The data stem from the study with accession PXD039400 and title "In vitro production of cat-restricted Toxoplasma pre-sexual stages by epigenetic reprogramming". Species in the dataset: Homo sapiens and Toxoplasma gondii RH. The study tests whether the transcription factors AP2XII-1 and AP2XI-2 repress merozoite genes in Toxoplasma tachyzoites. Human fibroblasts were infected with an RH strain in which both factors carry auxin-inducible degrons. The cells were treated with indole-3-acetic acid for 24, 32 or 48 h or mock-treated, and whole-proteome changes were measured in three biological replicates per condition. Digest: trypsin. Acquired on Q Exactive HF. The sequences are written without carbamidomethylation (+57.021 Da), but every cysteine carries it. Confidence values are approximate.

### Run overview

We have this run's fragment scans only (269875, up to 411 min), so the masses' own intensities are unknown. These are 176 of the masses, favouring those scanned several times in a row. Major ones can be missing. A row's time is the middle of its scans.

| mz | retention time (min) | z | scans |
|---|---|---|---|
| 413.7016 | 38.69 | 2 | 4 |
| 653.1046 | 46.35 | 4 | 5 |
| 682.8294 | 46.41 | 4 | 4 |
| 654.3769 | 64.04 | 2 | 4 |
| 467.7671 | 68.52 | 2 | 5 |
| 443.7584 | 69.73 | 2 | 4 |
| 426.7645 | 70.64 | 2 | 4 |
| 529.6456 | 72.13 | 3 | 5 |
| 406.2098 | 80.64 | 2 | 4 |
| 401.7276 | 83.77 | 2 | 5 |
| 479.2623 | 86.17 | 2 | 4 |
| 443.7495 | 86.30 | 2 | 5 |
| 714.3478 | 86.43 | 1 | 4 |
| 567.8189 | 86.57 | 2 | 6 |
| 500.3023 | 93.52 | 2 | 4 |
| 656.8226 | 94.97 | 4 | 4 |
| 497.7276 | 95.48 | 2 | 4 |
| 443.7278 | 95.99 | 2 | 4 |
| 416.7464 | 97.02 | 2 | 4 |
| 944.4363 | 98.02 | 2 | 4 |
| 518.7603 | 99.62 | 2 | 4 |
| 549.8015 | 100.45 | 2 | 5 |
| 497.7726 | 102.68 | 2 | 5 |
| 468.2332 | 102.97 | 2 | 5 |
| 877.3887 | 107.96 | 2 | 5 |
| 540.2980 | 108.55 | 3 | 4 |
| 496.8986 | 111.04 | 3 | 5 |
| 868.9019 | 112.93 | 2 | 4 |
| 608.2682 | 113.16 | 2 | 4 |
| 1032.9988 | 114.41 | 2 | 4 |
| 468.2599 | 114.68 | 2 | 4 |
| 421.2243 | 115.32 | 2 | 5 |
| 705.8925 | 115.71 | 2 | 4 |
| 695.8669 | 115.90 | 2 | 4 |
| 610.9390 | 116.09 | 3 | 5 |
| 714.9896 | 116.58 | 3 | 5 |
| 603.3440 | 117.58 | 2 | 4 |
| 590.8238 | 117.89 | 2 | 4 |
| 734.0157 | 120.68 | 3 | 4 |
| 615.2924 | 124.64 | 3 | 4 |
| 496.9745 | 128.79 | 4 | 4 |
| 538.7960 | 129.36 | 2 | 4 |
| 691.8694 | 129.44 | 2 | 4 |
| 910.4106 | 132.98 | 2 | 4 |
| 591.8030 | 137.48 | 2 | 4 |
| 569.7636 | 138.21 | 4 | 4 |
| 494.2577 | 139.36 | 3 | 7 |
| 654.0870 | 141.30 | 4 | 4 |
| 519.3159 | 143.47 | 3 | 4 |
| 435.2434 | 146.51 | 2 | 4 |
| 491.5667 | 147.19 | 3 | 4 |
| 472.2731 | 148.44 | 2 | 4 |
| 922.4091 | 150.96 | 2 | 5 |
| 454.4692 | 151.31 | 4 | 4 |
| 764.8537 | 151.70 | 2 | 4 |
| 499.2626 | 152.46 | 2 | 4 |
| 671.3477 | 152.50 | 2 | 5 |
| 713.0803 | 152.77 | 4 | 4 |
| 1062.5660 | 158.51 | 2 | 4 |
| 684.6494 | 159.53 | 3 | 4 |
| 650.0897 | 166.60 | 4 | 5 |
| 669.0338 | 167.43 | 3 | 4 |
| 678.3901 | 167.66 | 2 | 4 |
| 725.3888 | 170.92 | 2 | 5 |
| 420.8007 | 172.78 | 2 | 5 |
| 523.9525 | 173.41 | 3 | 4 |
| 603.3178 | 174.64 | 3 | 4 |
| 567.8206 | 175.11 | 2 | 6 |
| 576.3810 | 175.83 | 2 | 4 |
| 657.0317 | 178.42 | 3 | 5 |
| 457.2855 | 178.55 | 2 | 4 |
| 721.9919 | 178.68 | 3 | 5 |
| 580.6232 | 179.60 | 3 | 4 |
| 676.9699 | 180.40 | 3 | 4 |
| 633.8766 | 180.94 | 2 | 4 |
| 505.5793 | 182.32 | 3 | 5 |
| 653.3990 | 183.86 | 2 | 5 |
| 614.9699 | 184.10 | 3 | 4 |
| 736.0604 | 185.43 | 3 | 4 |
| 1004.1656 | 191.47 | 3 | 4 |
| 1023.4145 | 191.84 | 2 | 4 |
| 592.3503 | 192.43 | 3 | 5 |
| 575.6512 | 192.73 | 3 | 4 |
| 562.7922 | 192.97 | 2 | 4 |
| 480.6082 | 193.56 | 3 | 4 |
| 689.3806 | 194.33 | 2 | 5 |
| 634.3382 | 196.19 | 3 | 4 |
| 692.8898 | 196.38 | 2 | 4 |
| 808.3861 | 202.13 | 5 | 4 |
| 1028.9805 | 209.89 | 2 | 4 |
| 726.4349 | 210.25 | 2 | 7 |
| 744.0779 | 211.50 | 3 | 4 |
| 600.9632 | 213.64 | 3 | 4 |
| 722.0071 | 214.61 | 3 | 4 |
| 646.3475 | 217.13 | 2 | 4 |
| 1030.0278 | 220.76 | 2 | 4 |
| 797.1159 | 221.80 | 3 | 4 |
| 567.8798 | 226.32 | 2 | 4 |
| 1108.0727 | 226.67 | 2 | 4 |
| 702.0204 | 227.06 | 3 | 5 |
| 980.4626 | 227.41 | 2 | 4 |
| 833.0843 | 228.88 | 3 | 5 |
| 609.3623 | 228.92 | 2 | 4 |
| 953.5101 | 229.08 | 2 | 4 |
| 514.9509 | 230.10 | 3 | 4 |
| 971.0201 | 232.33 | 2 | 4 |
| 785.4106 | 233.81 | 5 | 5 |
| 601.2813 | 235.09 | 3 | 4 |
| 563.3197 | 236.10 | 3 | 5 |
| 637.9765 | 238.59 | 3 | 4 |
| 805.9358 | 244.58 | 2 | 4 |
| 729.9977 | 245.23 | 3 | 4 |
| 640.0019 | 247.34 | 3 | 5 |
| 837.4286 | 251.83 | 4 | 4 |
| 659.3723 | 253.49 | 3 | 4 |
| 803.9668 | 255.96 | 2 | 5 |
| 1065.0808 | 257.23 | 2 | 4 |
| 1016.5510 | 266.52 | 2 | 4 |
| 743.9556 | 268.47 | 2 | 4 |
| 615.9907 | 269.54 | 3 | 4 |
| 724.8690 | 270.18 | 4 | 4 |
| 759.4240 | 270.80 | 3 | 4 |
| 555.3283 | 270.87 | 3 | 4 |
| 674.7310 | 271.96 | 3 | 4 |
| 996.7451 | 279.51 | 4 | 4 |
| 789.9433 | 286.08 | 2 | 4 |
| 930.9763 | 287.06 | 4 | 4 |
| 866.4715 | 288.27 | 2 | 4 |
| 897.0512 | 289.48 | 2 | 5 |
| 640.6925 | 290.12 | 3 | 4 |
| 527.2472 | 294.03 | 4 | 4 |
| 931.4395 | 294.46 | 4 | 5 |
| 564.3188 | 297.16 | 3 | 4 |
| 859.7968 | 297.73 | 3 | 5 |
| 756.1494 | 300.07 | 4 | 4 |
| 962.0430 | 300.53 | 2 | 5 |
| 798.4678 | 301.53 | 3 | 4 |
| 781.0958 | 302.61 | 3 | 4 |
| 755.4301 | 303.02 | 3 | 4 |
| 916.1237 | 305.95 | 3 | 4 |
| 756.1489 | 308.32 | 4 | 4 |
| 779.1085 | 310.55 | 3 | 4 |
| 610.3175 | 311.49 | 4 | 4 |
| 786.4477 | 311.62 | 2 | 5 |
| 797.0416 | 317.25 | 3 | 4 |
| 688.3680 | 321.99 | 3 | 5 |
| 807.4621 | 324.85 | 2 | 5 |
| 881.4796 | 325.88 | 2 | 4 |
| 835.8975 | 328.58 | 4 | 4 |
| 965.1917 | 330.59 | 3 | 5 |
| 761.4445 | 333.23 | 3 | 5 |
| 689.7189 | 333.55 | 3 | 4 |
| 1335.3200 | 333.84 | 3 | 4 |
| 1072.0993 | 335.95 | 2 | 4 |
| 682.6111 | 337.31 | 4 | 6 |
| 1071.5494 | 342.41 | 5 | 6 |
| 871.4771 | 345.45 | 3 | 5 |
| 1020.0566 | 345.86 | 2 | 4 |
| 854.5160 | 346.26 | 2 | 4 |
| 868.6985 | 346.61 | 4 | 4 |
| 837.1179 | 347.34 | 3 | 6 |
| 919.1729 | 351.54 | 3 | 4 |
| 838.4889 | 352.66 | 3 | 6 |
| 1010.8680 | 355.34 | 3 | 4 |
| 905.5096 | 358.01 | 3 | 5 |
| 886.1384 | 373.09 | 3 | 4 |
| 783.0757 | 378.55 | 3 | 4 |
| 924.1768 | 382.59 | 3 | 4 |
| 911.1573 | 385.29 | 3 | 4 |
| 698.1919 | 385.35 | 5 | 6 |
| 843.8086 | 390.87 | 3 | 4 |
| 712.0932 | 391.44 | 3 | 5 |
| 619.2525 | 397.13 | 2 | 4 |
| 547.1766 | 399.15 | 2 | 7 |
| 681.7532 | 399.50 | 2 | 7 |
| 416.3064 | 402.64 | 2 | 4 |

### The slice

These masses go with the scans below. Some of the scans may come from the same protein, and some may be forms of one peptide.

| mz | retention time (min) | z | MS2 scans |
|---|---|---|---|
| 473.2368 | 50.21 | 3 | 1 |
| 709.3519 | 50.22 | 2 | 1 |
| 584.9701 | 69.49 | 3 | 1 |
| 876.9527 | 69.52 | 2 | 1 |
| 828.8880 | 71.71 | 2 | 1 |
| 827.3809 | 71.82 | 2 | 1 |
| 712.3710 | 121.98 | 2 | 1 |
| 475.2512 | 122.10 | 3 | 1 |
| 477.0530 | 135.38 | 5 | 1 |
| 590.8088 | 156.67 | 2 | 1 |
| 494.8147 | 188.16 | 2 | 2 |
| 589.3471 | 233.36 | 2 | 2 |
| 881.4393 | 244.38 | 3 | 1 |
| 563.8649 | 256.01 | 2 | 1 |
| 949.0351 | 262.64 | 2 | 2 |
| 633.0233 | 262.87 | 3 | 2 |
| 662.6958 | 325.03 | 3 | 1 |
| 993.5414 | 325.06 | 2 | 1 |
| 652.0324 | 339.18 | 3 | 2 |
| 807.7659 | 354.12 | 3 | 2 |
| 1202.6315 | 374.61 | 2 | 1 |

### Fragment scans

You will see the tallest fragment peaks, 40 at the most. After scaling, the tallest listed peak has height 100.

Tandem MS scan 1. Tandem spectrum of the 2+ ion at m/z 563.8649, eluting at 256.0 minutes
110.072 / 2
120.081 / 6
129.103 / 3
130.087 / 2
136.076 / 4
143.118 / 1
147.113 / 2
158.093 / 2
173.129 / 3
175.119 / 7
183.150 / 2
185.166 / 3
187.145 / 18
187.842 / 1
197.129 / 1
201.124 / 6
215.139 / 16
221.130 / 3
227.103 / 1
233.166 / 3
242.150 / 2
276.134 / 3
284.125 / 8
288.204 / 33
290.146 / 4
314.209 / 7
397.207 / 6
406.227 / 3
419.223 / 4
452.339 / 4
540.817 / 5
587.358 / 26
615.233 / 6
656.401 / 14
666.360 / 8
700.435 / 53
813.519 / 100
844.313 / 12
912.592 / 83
Top hit: TLVLLALDLR
Chance of being right: 0.99
Source protein: Thioredoxin domain protein (BN1205_075635, A0A0F7UZN1, Toxoplasma gondii)
Fragment assignments: y7+ 813.519 | y8+ 912.592 | y6+ 700.435 | y2+ 288.204 | y5+ 587.358 | a2+ 187.145 | b2+ 215.139 | y1+ 175.119 | b3+ 314.209 | y1-NH3+ 158.093 | b2-H2O+ 197.129

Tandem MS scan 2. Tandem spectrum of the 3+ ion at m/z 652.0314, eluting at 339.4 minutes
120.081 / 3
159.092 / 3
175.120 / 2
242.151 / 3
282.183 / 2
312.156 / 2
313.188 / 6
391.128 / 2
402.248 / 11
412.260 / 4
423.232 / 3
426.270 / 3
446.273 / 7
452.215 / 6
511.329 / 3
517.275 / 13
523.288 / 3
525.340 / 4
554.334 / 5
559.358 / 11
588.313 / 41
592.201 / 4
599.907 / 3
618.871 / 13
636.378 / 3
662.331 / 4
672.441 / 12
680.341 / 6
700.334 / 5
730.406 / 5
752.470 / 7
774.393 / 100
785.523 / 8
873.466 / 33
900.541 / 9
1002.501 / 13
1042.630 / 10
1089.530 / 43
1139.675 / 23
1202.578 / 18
Top hit: LQALQVVLSEVWADQVR
Chance of being right: 0.99
Source protein: Thioredoxin domain protein (BN1205_075635, A0A0F7UZN1, Toxoplasma gondii)
Fragment assignments: y6+ 774.393 | y9+ 1089.530 | y5+ 588.313 | y7+ 873.466 | y8+ 1002.501 | y4+ 517.275 | y3+ 402.248 | b7+ 752.470 | b3+ 313.188 | b5+ 554.334 | int. ALQV 412.260 | b6-NH3+ 636.378 | b2+ 242.151 | b4+ 426.270 | imm. W 159.092 | y1+ 175.120

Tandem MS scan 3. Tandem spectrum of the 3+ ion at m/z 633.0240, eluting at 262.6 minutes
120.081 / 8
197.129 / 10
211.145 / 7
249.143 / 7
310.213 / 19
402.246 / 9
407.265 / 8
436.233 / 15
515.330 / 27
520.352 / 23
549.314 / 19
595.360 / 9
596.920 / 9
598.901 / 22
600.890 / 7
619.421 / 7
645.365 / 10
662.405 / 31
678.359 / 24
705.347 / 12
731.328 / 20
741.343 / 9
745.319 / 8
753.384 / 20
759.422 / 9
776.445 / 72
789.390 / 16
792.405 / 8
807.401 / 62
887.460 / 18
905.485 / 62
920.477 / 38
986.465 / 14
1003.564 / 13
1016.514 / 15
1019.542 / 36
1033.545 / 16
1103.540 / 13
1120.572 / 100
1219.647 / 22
Top hit: SAPVLPLVSQENFLNLR
Chance of being right: 0.99
Source protein: Thioredoxin domain protein (BN1205_075635, A0A0F7UZN1, Toxoplasma gondii)
Fragment assignments: y9+ 1120.572 | y6+ 776.445 | y7+ 905.485 | y5+ 662.405 | y4+ 515.330 | int. PVLPL 520.352 | y10+ 1219.647 | int. PVL 310.213 | y8+ 1033.545 | y8-NH3+ 1016.514 | y9-NH3+ 1103.540 | int. PV 197.129 | y6-NH3+ 759.422 | y3+ 402.246 | int. PVLP 407.265 | imm. F 120.081 | int. LP 211.145 | int. PVLPLV 619.421

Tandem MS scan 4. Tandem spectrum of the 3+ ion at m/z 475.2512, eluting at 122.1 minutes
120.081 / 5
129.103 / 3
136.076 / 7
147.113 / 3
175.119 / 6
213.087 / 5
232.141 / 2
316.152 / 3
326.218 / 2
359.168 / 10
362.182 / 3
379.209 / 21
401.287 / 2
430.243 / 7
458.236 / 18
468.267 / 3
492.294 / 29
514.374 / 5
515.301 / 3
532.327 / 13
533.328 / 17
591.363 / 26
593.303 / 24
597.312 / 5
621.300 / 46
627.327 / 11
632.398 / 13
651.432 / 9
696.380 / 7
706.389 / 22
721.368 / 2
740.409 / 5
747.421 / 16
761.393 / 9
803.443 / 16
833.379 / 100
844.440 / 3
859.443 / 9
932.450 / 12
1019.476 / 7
Top hit: SRDVYPDVLFGR
Chance of being right: 0.99
Source protein: Thioredoxin domain protein (BN1205_075635, A0A0F7UZN1, Toxoplasma gondii)
Fragment assignments: b7+ 833.379 | b5+ 621.300 | y4+ 492.294 | y5+ 591.363 | a5+ 593.303 | y6+ 706.389 | y3+ 379.209 | b4+ 458.236 | y7+ 803.443 | b8+ 932.450 | b3+ 359.168 | a4+ 430.243 | imm. Y 136.076 | y1+ 175.119 | int. PD 213.087 | imm. F 120.081 | y3-NH3+ 362.182 | y2+ 232.141

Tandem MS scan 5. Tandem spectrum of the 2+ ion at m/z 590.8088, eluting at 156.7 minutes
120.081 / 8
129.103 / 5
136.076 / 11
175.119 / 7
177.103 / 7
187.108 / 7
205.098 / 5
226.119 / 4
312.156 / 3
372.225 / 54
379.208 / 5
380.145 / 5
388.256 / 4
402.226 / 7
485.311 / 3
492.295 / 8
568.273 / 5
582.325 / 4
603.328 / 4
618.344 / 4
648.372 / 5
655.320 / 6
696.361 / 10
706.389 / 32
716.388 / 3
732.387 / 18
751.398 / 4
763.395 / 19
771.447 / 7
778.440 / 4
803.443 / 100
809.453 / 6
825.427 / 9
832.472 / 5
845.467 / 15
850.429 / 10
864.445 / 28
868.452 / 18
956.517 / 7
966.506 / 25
Against scan 4, the neutral mass is about 243.13 Da lighter. Shared peaks include scan 4's y1+, y3+, y4+, y6+ and y7+.
Top hit: DVYPDVLFGR
Chance of being right: 0.90
Source protein: Thioredoxin domain protein (BN1205_075635, A0A0F7UZN1, Toxoplasma gondii)
Fragment assignments: y7+ 803.443 | y6+ 706.389 | y8+ 966.506 | imm. Y 136.076 | y4+ 492.295 | imm. F 120.081 | y7++ 402.226 | y1+ 175.119 | a2+ 187.108 | y3+ 379.208 | int. PDV 312.156
Probably mixed in: GFLTDYIPGAK [z=2] - b2+ 205.098 | y4+ 372.225 | y5+ 485.311 | y6+ 648.372 | y7+ 763.395 | y8+ 864.445

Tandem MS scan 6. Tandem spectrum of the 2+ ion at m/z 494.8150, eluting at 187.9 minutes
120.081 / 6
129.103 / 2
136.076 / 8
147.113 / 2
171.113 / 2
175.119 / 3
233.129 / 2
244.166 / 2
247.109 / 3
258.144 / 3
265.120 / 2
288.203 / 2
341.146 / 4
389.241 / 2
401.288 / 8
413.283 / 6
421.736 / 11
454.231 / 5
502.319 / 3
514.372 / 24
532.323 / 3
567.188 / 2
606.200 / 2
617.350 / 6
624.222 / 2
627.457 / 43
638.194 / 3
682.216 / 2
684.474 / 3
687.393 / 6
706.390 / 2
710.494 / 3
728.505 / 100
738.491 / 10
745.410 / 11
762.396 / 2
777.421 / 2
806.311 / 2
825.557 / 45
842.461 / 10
Top hit: YPTLLLLR
Chance of being right: 0.99
Source protein: Thioredoxin domain protein (BN1205_075635, A0A0F7UZN1, Toxoplasma gondii)
Fragment assignments: y6+ 728.505 | y7+ 825.557 | y5+ 627.457 | y4+ 514.372 | y3+ 401.288 | imm. Y 136.076 | y7++ 413.283 | y1+ 175.119 | y6-H2O+ 710.494 | a2+ 233.129 | y2+ 288.203

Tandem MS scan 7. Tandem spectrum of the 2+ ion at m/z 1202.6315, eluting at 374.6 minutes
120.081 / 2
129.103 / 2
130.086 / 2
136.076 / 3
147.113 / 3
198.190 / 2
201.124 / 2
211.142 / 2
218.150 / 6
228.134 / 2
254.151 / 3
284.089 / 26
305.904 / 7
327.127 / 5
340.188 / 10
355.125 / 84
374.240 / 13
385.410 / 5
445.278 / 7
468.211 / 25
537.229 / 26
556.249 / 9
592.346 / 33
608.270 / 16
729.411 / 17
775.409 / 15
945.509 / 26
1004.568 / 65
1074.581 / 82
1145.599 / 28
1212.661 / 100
Top hit: EN[Ammonia-loss]GALSAPLEQVHAAVELFAGVAK
Chance of being right: 0.40
Close rivals: none of these (prob. 0.60)
Source protein: Thioredoxin domain protein (BN1205_075635, A0A0F7UZN1, Toxoplasma gondii), if the peptide is right
Fragment assignments: b4+ 355.125 | y10+ 1004.568 | y6+ 592.346 | b6-H2O+ 537.229 | b3+ 284.089 | b5+ 468.211 | b7-H2O+ 608.270 | y4+ 374.240 | int. PLE 340.188 | y5+ 445.278 | y2+ 218.150 | a4+ 327.127 | y1+ 147.113 | int. PL 211.142 | int. QV 228.134 | y2-NH3+ 201.124 | y1-NH3+ 130.086 | y1-H2O+ 129.103 | imm. F 120.081

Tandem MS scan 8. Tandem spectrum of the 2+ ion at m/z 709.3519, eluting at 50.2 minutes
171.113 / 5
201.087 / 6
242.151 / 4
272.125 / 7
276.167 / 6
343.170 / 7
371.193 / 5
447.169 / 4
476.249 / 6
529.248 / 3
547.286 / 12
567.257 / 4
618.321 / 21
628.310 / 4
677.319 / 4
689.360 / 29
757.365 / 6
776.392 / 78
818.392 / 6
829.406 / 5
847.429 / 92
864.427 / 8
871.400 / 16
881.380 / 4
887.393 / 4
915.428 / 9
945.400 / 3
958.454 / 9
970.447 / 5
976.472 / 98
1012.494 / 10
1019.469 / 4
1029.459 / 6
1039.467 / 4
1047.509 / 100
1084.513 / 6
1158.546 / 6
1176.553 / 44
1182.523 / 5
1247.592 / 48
Top hit: AVAEAEASAAAAETR
Chance of being right: 0.99
Source protein: Thioredoxin domain protein (BN1205_075635, A0A0F7UZN1, Toxoplasma gondii)
Fragment assignments: y11+ 1047.509 | y10+ 976.472 | y9+ 847.429 | y8+ 776.392 | y13+ 1247.592 | y12+ 1176.553 | y7+ 689.360 | y6+ 618.321 | y5+ 547.286 | y10-H2O+ 958.454 | int. AEA 272.125 | int. AE 201.087 | y12-H2O+ 1158.546 | y4+ 476.249 | y2+ 276.167 | b2+ 171.113 | b4+ 371.193 | b3+ 242.151

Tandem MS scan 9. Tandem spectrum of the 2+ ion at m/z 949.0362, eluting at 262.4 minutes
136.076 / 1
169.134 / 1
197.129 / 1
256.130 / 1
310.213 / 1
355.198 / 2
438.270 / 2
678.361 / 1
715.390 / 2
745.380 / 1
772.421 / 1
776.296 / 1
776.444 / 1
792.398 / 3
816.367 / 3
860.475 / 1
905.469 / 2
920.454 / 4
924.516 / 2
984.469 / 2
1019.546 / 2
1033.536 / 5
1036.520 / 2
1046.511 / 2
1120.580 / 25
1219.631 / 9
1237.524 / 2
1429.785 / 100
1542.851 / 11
The same neutral mass as scan 3, in a different charge state and at about the same time. Recurring here: scan 3's y6+, y7+, y8+, y9+ and y10+.
Top hit: SAPVLPLVSQENFLNLR
Chance of being right: 0.99
Source protein: Thioredoxin domain protein (BN1205_075635, A0A0F7UZN1, Toxoplasma gondii)
Fragment assignments: y12+ 1429.785 | y9+ 1120.580 | y13+ 1542.851 | y10+ 1219.631 | y8+ 1033.536 | y12++ 715.390 | y7+ 905.469 | b4+ 355.198 | y6+ 776.444 | int. PVL 310.213 | int. PV 197.129 | b3+ 256.130 | int. PV-CO 169.134

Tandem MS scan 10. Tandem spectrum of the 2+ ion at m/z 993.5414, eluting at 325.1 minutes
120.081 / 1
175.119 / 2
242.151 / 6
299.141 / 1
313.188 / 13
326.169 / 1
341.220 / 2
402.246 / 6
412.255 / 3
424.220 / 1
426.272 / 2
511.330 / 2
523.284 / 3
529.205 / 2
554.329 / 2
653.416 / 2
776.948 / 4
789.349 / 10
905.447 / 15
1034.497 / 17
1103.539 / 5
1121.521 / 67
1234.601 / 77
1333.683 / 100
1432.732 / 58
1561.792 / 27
Relative to scan 2, this peptide measures about 32.00 Da heavier. Shared peaks include that scan's b2+, b3+, b4+, b5+, y1+ and y3+. Shifted by that mass: scan 2's y7+ to 905.447, y8+ to 1034.497, y9+ to 1121.521.
Top hit: LQALQVVLSEVW[Dioxidation]ADQVR
Chance of being right: 0.85
Close rivals: none of these (prob. 0.15)
Source protein: Thioredoxin domain protein (BN1205_075635, A0A0F7UZN1, Toxoplasma gondii)
Fragment assignments: y11+ 1333.683 | y10+ 1234.601 | y9+ 1121.521 | y12+ 1432.732 | y8+ 1034.497 | y7+ 905.447 | b3+ 313.188 | y6-NH3+ 789.349 | y3+ 402.246 | b2+ 242.151 | int. ALQV 412.255 | int. LQV 341.220 | b5+ 554.329 | b4+ 426.272 | y1+ 175.119

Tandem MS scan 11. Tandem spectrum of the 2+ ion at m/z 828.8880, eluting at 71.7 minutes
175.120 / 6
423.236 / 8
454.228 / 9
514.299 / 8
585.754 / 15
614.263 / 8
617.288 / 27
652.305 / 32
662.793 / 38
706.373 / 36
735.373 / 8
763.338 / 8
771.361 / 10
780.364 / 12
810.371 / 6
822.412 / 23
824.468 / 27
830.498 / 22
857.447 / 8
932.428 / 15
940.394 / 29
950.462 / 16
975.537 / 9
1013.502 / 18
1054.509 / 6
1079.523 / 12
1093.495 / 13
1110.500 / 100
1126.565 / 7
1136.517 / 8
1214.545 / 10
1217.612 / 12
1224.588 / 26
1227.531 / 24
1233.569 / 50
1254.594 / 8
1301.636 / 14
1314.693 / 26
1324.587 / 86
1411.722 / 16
Top hit: EAETICQSAFQVDR selected as M+3
Chance of being right: 0.85
Close rivals: none of these (prob. 0.15)
Source protein: Thioredoxin domain protein (BN1205_075635, A0A0F7UZN1, Toxoplasma gondii)
Fragment assignments: y9+ 1110.500 | y7+ 822.412 | y8+ 950.462 | y6+ 735.373 | y1+ 175.120

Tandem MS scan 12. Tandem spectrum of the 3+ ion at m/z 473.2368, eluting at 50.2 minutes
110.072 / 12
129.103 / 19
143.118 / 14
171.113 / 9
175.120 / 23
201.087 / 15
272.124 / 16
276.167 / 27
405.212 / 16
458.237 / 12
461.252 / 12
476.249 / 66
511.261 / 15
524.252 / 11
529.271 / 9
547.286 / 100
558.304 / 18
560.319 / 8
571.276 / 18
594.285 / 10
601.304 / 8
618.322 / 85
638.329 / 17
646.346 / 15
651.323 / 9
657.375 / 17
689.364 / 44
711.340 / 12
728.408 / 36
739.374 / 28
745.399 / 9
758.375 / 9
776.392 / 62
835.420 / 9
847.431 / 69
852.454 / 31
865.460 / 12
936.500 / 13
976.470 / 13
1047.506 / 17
The same neutral mass as scan 8, in a different charge state and at about the same time. Recurring here: scan 8's y4+, y5+, y6+, y7+, y8+, y9+, y10+ and y11+.
Top hit: AVAEAEASAAAAETR
Chance of being right: 0.99
Source protein: Thioredoxin domain protein (BN1205_075635, A0A0F7UZN1, Toxoplasma gondii)
Fragment assignments: y5+ 547.286 | y6+ 618.322 | y9+ 847.431 | y4+ 476.249 | y8+ 776.392 | y7+ 689.364 | y2+ 276.167 | y1+ 175.120 | b6+ 571.276 | y11+ 1047.506 | int. AEA 272.124 | y3+ 405.212 | int. AE 201.087 | a2+ 143.118 | y10+ 976.470 | y4-H2O+ 458.237 | b8-H2O+ 711.340 | y11++ 524.252 | y5-H2O+ 529.271 | b2+ 171.113 | y8-H2O+ 758.375

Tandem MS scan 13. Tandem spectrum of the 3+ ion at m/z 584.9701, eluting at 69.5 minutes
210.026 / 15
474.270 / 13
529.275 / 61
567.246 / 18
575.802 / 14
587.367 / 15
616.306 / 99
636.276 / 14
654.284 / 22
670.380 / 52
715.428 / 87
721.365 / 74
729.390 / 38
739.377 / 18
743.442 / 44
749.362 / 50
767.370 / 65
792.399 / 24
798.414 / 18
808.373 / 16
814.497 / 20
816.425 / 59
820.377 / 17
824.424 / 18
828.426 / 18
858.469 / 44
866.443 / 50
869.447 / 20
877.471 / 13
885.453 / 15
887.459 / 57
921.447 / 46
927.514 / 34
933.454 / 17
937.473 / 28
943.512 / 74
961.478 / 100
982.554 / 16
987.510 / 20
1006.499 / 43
Top hit: ATADHASLVASLSPQER
Chance of being right: 0.99
Source protein: Thioredoxin domain protein (BN1205_075635, A0A0F7UZN1, Toxoplasma gondii)
Fragment assignments: y5+ 616.306 | b8+ 767.370 | y4+ 529.275 | y7+ 816.425 | y8+ 887.459 | b9+ 866.443 | b8-H2O+ 749.362 | b11-H2O+ 1006.499 | y6+ 729.390 | b10+ 937.473 | b7+ 654.284 | y8-H2O+ 869.447 | b6+ 567.246 | y7-H2O+ 798.414 | a8+ 739.377 | b7-H2O+ 636.276

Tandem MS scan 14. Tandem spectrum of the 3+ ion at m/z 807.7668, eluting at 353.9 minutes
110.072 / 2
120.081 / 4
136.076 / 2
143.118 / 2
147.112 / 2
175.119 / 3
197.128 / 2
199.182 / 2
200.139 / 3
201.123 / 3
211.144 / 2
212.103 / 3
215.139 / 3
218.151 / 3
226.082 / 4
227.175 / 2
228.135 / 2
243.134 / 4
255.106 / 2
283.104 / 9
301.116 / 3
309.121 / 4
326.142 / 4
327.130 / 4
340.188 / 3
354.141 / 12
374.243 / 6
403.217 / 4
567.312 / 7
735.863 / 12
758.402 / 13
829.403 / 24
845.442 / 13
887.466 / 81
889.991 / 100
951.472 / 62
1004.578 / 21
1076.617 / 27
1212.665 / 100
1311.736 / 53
Top hit: ENGALSAPLEQVHAAVELFAGVAK
Chance of being right: 0.90
Source protein: Thioredoxin domain protein (BN1205_075635, A0A0F7UZN1, Toxoplasma gondii)
Fragment assignments: y12+ 1212.665 | y17++ 889.991 | y13+ 1311.736 | y10+ 1004.578 | b4-H2O+ 354.141 | b15-H2O++ 735.863 | b3-H2O+ 283.104 | int. PLEQV 567.312 | y4+ 374.243 | int. LE 243.134 | b2-H2O+ 226.082 | imm. F 120.081 | int. LE-CO 215.139 | y2-H2O+ 200.139 | int. PLE 340.188 | y2+ 218.151 | b3+ 301.116 | y2-NH3+ 201.123 | int. QV 228.135 | int. PL 211.144 | y1+ 147.112 | imm. H 110.072

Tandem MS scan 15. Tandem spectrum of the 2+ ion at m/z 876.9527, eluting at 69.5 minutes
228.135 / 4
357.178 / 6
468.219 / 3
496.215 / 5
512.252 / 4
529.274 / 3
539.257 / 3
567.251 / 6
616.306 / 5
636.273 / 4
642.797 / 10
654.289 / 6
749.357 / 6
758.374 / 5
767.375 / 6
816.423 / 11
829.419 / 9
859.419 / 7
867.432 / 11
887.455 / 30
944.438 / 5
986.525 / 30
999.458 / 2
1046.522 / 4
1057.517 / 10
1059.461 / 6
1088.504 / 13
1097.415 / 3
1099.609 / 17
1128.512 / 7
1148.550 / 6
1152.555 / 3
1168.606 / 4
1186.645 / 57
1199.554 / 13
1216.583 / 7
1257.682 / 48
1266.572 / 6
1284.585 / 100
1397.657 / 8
The same neutral mass as scan 13, at another charge and at about the same time. Shared peaks include scan 13's b6+, b7+, b8+, y4+, y5+, y7+ and y8+.
Top hit: ATADHASLVASLSPQER
Chance of being right: 0.99
Source protein: Thioredoxin domain protein (BN1205_075635, A0A0F7UZN1, Toxoplasma gondii)
Fragment assignments: y11+ 1186.645 | y12+ 1257.682 | y8+ 887.455 | y9+ 986.525 | y10+ 1099.609 | y7+ 816.423 | b8+ 767.375 | b8-H2O+ 749.357 | b7+ 654.289 | b6+ 567.251 | y5+ 616.306 | b5+ 496.215 | b7-H2O+ 636.273 | y4-NH3+ 512.252 | y4+ 529.274 | a5+ 468.219 | a6+ 539.257

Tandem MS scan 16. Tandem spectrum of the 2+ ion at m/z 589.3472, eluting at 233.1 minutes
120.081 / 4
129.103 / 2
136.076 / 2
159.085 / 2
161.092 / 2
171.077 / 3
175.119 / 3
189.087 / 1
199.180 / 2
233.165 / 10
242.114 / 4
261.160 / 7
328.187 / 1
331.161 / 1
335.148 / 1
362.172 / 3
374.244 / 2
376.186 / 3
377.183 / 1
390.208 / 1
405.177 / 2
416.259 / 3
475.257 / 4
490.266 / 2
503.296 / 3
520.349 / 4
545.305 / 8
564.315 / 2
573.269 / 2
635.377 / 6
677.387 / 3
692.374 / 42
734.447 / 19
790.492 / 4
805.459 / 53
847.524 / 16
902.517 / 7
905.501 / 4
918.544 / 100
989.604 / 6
Top hit: TSAAIVDFLLK
Chance of being right: 0.99
Source protein: Thioredoxin domain protein (BN1205_075635, A0A0F7UZN1, Toxoplasma gondii)
Fragment assignments: y6+ 734.447 | y7+ 847.524 | y9+ 989.604 | y5+ 635.377 | imm. F 120.081 | y4+ 520.349 | b3-H2O+ 242.114 | b2-H2O+ 171.077 | y1-H2O+ 129.103 | a2+ 161.092 | b4+ 331.161 | b2+ 189.087
Probably mixed in: FIIIFEQIR [z=2] - y1+ 175.119 | b2+ 261.160 | b3+ 374.244 | y3+ 416.259 | y4+ 545.305 | y5+ 692.374 | y6+ 805.459 | y7+ 918.544

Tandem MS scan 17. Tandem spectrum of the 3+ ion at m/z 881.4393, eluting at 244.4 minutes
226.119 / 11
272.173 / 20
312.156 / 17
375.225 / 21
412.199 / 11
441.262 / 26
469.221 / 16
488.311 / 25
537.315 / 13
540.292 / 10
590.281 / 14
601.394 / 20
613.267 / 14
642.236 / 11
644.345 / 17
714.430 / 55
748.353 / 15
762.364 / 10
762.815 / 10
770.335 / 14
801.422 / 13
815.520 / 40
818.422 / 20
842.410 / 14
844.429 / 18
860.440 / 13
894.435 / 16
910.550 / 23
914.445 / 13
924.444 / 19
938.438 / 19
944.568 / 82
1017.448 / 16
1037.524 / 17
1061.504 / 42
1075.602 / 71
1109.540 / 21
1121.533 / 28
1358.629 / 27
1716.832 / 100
Top hit: DTLGPGAWKPDDANEMETLLLVEK
Chance of being right: 0.90
Source protein: Thioredoxin domain protein (BN1205_075635, A0A0F7UZN1, Toxoplasma gondii)
Fragment assignments: y15+ 1716.832 | y8+ 944.568 | y9+ 1075.602 | y7+ 815.520 | b11-NH3+ 1121.533 | y4+ 488.311 | y3+ 375.225 | y5+ 601.394 | b3-H2O+ 312.156 | y16-NH3++ 914.445 | int. PGAW 412.199 | int. PDDANE 642.236 | int. PGA 226.119 | int. PGAWK 540.292

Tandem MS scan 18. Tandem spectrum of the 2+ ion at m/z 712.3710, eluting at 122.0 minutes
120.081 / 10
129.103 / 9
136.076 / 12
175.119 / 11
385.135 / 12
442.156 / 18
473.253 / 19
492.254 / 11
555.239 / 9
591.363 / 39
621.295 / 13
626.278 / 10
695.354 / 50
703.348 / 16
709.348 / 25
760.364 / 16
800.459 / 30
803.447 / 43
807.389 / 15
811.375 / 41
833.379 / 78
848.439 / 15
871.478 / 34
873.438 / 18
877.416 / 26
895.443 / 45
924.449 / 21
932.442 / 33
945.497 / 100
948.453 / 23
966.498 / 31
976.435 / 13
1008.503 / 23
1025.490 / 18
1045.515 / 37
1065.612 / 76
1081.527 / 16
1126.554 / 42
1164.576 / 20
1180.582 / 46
The same neutral mass as scan 4, in a different charge state and at about the same time. Shared peaks include that scan's b5+, b7+, b8+, y1+, y5+ and y7+.
Top hit: SRDVYPDVLFGR
Chance of being right: 0.99
Source protein: Thioredoxin domain protein (BN1205_075635, A0A0F7UZN1, Toxoplasma gondii)
Fragment assignments: b7+ 833.379 | y10+ 1180.582 | y7+ 803.447 | y5+ 591.363 | b9+ 1045.515 | b8+ 932.442 | y8+ 966.498 | p-H2O++ 703.348 | b5+ 621.295 | imm. Y 136.076 | y1+ 175.119 | imm. F 120.081

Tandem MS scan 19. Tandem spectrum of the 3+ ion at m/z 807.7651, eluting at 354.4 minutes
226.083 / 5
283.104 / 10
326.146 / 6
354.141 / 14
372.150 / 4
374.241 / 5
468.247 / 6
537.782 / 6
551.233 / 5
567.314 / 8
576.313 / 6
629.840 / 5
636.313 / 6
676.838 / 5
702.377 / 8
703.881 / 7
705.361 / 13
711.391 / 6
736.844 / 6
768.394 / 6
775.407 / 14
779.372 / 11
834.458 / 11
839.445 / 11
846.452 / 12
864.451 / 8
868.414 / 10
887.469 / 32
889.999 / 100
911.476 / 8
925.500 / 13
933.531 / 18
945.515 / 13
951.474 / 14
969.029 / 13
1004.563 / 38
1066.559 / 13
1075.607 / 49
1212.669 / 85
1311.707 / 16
The same precursor as scan 14. The peaks in common include scan 14's y4+, y10+, y12+ and y17++.
Top hit: ENGALSAPLEQVHAAVELFAGVAK
Chance of being right: 0.90
Source protein: Thioredoxin domain protein (BN1205_075635, A0A0F7UZN1, Toxoplasma gondii)
Fragment assignments: y17++ 889.999 | y12+ 1212.669 | y11+ 1075.607 | y10+ 1004.563 | y9+ 933.531 | b4-H2O+ 354.141 | y19++ 969.029 | y18++ 925.500 | y8+ 834.458 | b3-H2O+ 283.104 | int. PLEQV 567.314 | y14-H2O++ 711.391 | y4+ 374.241 | b2-H2O+ 226.083 | b4+ 372.150

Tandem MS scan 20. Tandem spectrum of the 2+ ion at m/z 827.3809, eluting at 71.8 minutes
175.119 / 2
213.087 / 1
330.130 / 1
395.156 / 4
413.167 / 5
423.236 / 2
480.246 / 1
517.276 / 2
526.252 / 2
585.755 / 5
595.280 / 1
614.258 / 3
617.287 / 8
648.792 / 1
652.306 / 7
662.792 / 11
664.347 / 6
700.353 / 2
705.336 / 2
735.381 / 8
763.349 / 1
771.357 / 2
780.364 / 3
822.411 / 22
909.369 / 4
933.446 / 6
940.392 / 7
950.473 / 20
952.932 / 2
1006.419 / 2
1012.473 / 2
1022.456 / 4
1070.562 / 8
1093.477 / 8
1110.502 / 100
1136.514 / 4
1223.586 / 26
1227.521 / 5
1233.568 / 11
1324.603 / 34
Top hit: EAETICQSAFQVDR
Chance of being right: 0.99
Source protein: Thioredoxin domain protein (BN1205_075635, A0A0F7UZN1, Toxoplasma gondii)
Fragment assignments: y9+ 1110.502 | y10+ 1223.586 | y7+ 822.411 | y8+ 950.473 | y6+ 735.381 | y9-NH3+ 1093.477 | y8-NH3+ 933.446 | y5+ 664.347 | b4-H2O+ 413.167 | y4+ 517.276 | y1+ 175.119 | b5-H2O+ 526.252 | b3+ 330.130

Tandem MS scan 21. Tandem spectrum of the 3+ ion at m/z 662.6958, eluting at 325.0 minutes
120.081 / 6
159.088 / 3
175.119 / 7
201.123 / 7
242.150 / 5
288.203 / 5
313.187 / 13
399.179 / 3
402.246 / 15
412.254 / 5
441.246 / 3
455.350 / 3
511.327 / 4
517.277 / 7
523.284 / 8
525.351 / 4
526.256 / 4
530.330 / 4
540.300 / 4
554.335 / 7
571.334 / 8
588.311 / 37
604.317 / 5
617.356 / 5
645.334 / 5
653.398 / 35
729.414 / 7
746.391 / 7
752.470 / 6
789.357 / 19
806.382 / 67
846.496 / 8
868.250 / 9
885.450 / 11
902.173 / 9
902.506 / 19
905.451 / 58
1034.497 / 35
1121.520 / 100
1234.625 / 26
The same neutral mass as scan 10, in a different charge state and at about the same time. Recurring here: scan 10's b3+, b5+, y1+, y3+, y7+, y8+, y9+ and y10+.
Top hit: LQALQVVLSEVW[Dioxidation]ADQVR
Chance of being right: 0.90
Source protein: Thioredoxin domain protein (BN1205_075635, A0A0F7UZN1, Toxoplasma gondii)
Fragment assignments: y9+ 1121.520 | y6+ 806.382 | y7+ 905.451 | y5+ 588.311 | y8+ 1034.497 | b6+ 653.398 | y10+ 1234.625 | y6-NH3+ 789.357 | y3+ 402.246 | b3+ 313.187 | y1+ 175.119 | b5+ 554.335 | y4+ 517.277 | int. LS 201.123 | b7+ 752.470 | int. ALQV 412.254 | b2+ 242.150 | int. QALQ 441.246

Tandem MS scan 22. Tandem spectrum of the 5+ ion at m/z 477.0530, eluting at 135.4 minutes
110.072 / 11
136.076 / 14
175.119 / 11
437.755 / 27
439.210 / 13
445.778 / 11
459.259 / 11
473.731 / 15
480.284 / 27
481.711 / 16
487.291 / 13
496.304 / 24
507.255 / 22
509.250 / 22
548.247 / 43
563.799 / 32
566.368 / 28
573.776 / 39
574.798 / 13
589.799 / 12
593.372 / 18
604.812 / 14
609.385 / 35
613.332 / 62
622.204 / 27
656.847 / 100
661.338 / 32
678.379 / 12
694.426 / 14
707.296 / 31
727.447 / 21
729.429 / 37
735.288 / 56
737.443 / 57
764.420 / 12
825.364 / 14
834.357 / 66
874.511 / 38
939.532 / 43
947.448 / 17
Top hit: ALHGPFHDAAEVYVHQIHALR
Chance of being right: 0.90
Source protein: Thioredoxin domain protein (BN1205_075635, A0A0F7UZN1, Toxoplasma gondii)
Fragment assignments: y6+ 737.443 | b11++ 573.776 | y7+ 874.511 | y5+ 609.385 | y7++ 437.755 | y4+ 496.304 | b10++ 509.250 | b9++ 473.731 | imm. Y 136.076 | y8++ 487.291 | int. HGPF 439.210 | imm. H 110.072 | y1+ 175.119

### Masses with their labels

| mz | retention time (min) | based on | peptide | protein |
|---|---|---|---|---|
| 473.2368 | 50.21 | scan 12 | AVAEAEASAAAAETR | Thioredoxin domain protein (A0A0F7UZN1) |
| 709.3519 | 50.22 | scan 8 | AVAEAEASAAAAETR | Thioredoxin domain protein (A0A0F7UZN1) |
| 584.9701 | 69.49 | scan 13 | ATADHASLVASLSPQER | Thioredoxin domain protein (A0A0F7UZN1) |
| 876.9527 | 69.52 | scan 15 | ATADHASLVASLSPQER | Thioredoxin domain protein (A0A0F7UZN1) |
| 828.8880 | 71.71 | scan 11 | EAETICQSAFQVDR selected as M+3 | Thioredoxin domain protein (A0A0F7UZN1) |
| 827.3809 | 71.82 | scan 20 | EAETICQSAFQVDR | Thioredoxin domain protein (A0A0F7UZN1) |
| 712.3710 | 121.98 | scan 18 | SRDVYPDVLFGR | Thioredoxin domain protein (A0A0F7UZN1) |
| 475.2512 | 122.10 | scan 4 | SRDVYPDVLFGR | Thioredoxin domain protein (A0A0F7UZN1) |
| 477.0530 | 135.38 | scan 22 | ALHGPFHDAAEVYVHQIHALR | Thioredoxin domain protein (A0A0F7UZN1) |
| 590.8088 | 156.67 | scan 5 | DVYPDVLFGR | Thioredoxin domain protein (A0A0F7UZN1) |
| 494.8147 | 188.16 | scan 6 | YPTLLLLR | Thioredoxin domain protein (A0A0F7UZN1) |
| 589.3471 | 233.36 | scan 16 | TSAAIVDFLLK | Thioredoxin domain protein (A0A0F7UZN1) |
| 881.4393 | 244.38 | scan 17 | DTLGPGAWKPDDANEMETLLLVEK | Thioredoxin domain protein (A0A0F7UZN1) |
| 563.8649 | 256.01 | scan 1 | TLVLLALDLR | Thioredoxin domain protein (A0A0F7UZN1) |
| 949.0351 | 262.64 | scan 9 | SAPVLPLVSQENFLNLR | Thioredoxin domain protein (A0A0F7UZN1) |
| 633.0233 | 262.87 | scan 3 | SAPVLPLVSQENFLNLR | Thioredoxin domain protein (A0A0F7UZN1) |
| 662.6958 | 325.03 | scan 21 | LQALQVVLSEVW[Dioxidation]ADQVR | Thioredoxin domain protein (A0A0F7UZN1) |
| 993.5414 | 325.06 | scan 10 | LQALQVVLSEVW[Dioxidation]ADQVR | Thioredoxin domain protein (A0A0F7UZN1) |
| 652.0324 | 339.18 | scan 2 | LQALQVVLSEVWADQVR | Thioredoxin domain protein (A0A0F7UZN1) |
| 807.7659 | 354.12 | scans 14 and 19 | ENGALSAPLEQVHAAVELFAGVAK | Thioredoxin domain protein (A0A0F7UZN1) |
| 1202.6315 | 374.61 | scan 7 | EN[Ammonia-loss]GALSAPLEQVHAAVELFAGVAK (only a guess) | Thioredoxin domain protein (A0A0F7UZN1), if the peptide is right |

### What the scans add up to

- Scans 1, 2, 3, 4, 5, 6, 8, 9, 10, 11, 12, 13, 14, 15, 16, 17, 18, 19, 20, 21 and 22: 13 peptides of Thioredoxin domain protein (BN1205_075635, A0A0F7UZN1, Toxoplasma gondii). These scans cover residues 106-126, 143-157, 205-216, 224-245, 281-308, 361-384, 487-503, 585-601, 607-616 and 709-732 of its 1014 residues. Scan 7 may belong here too.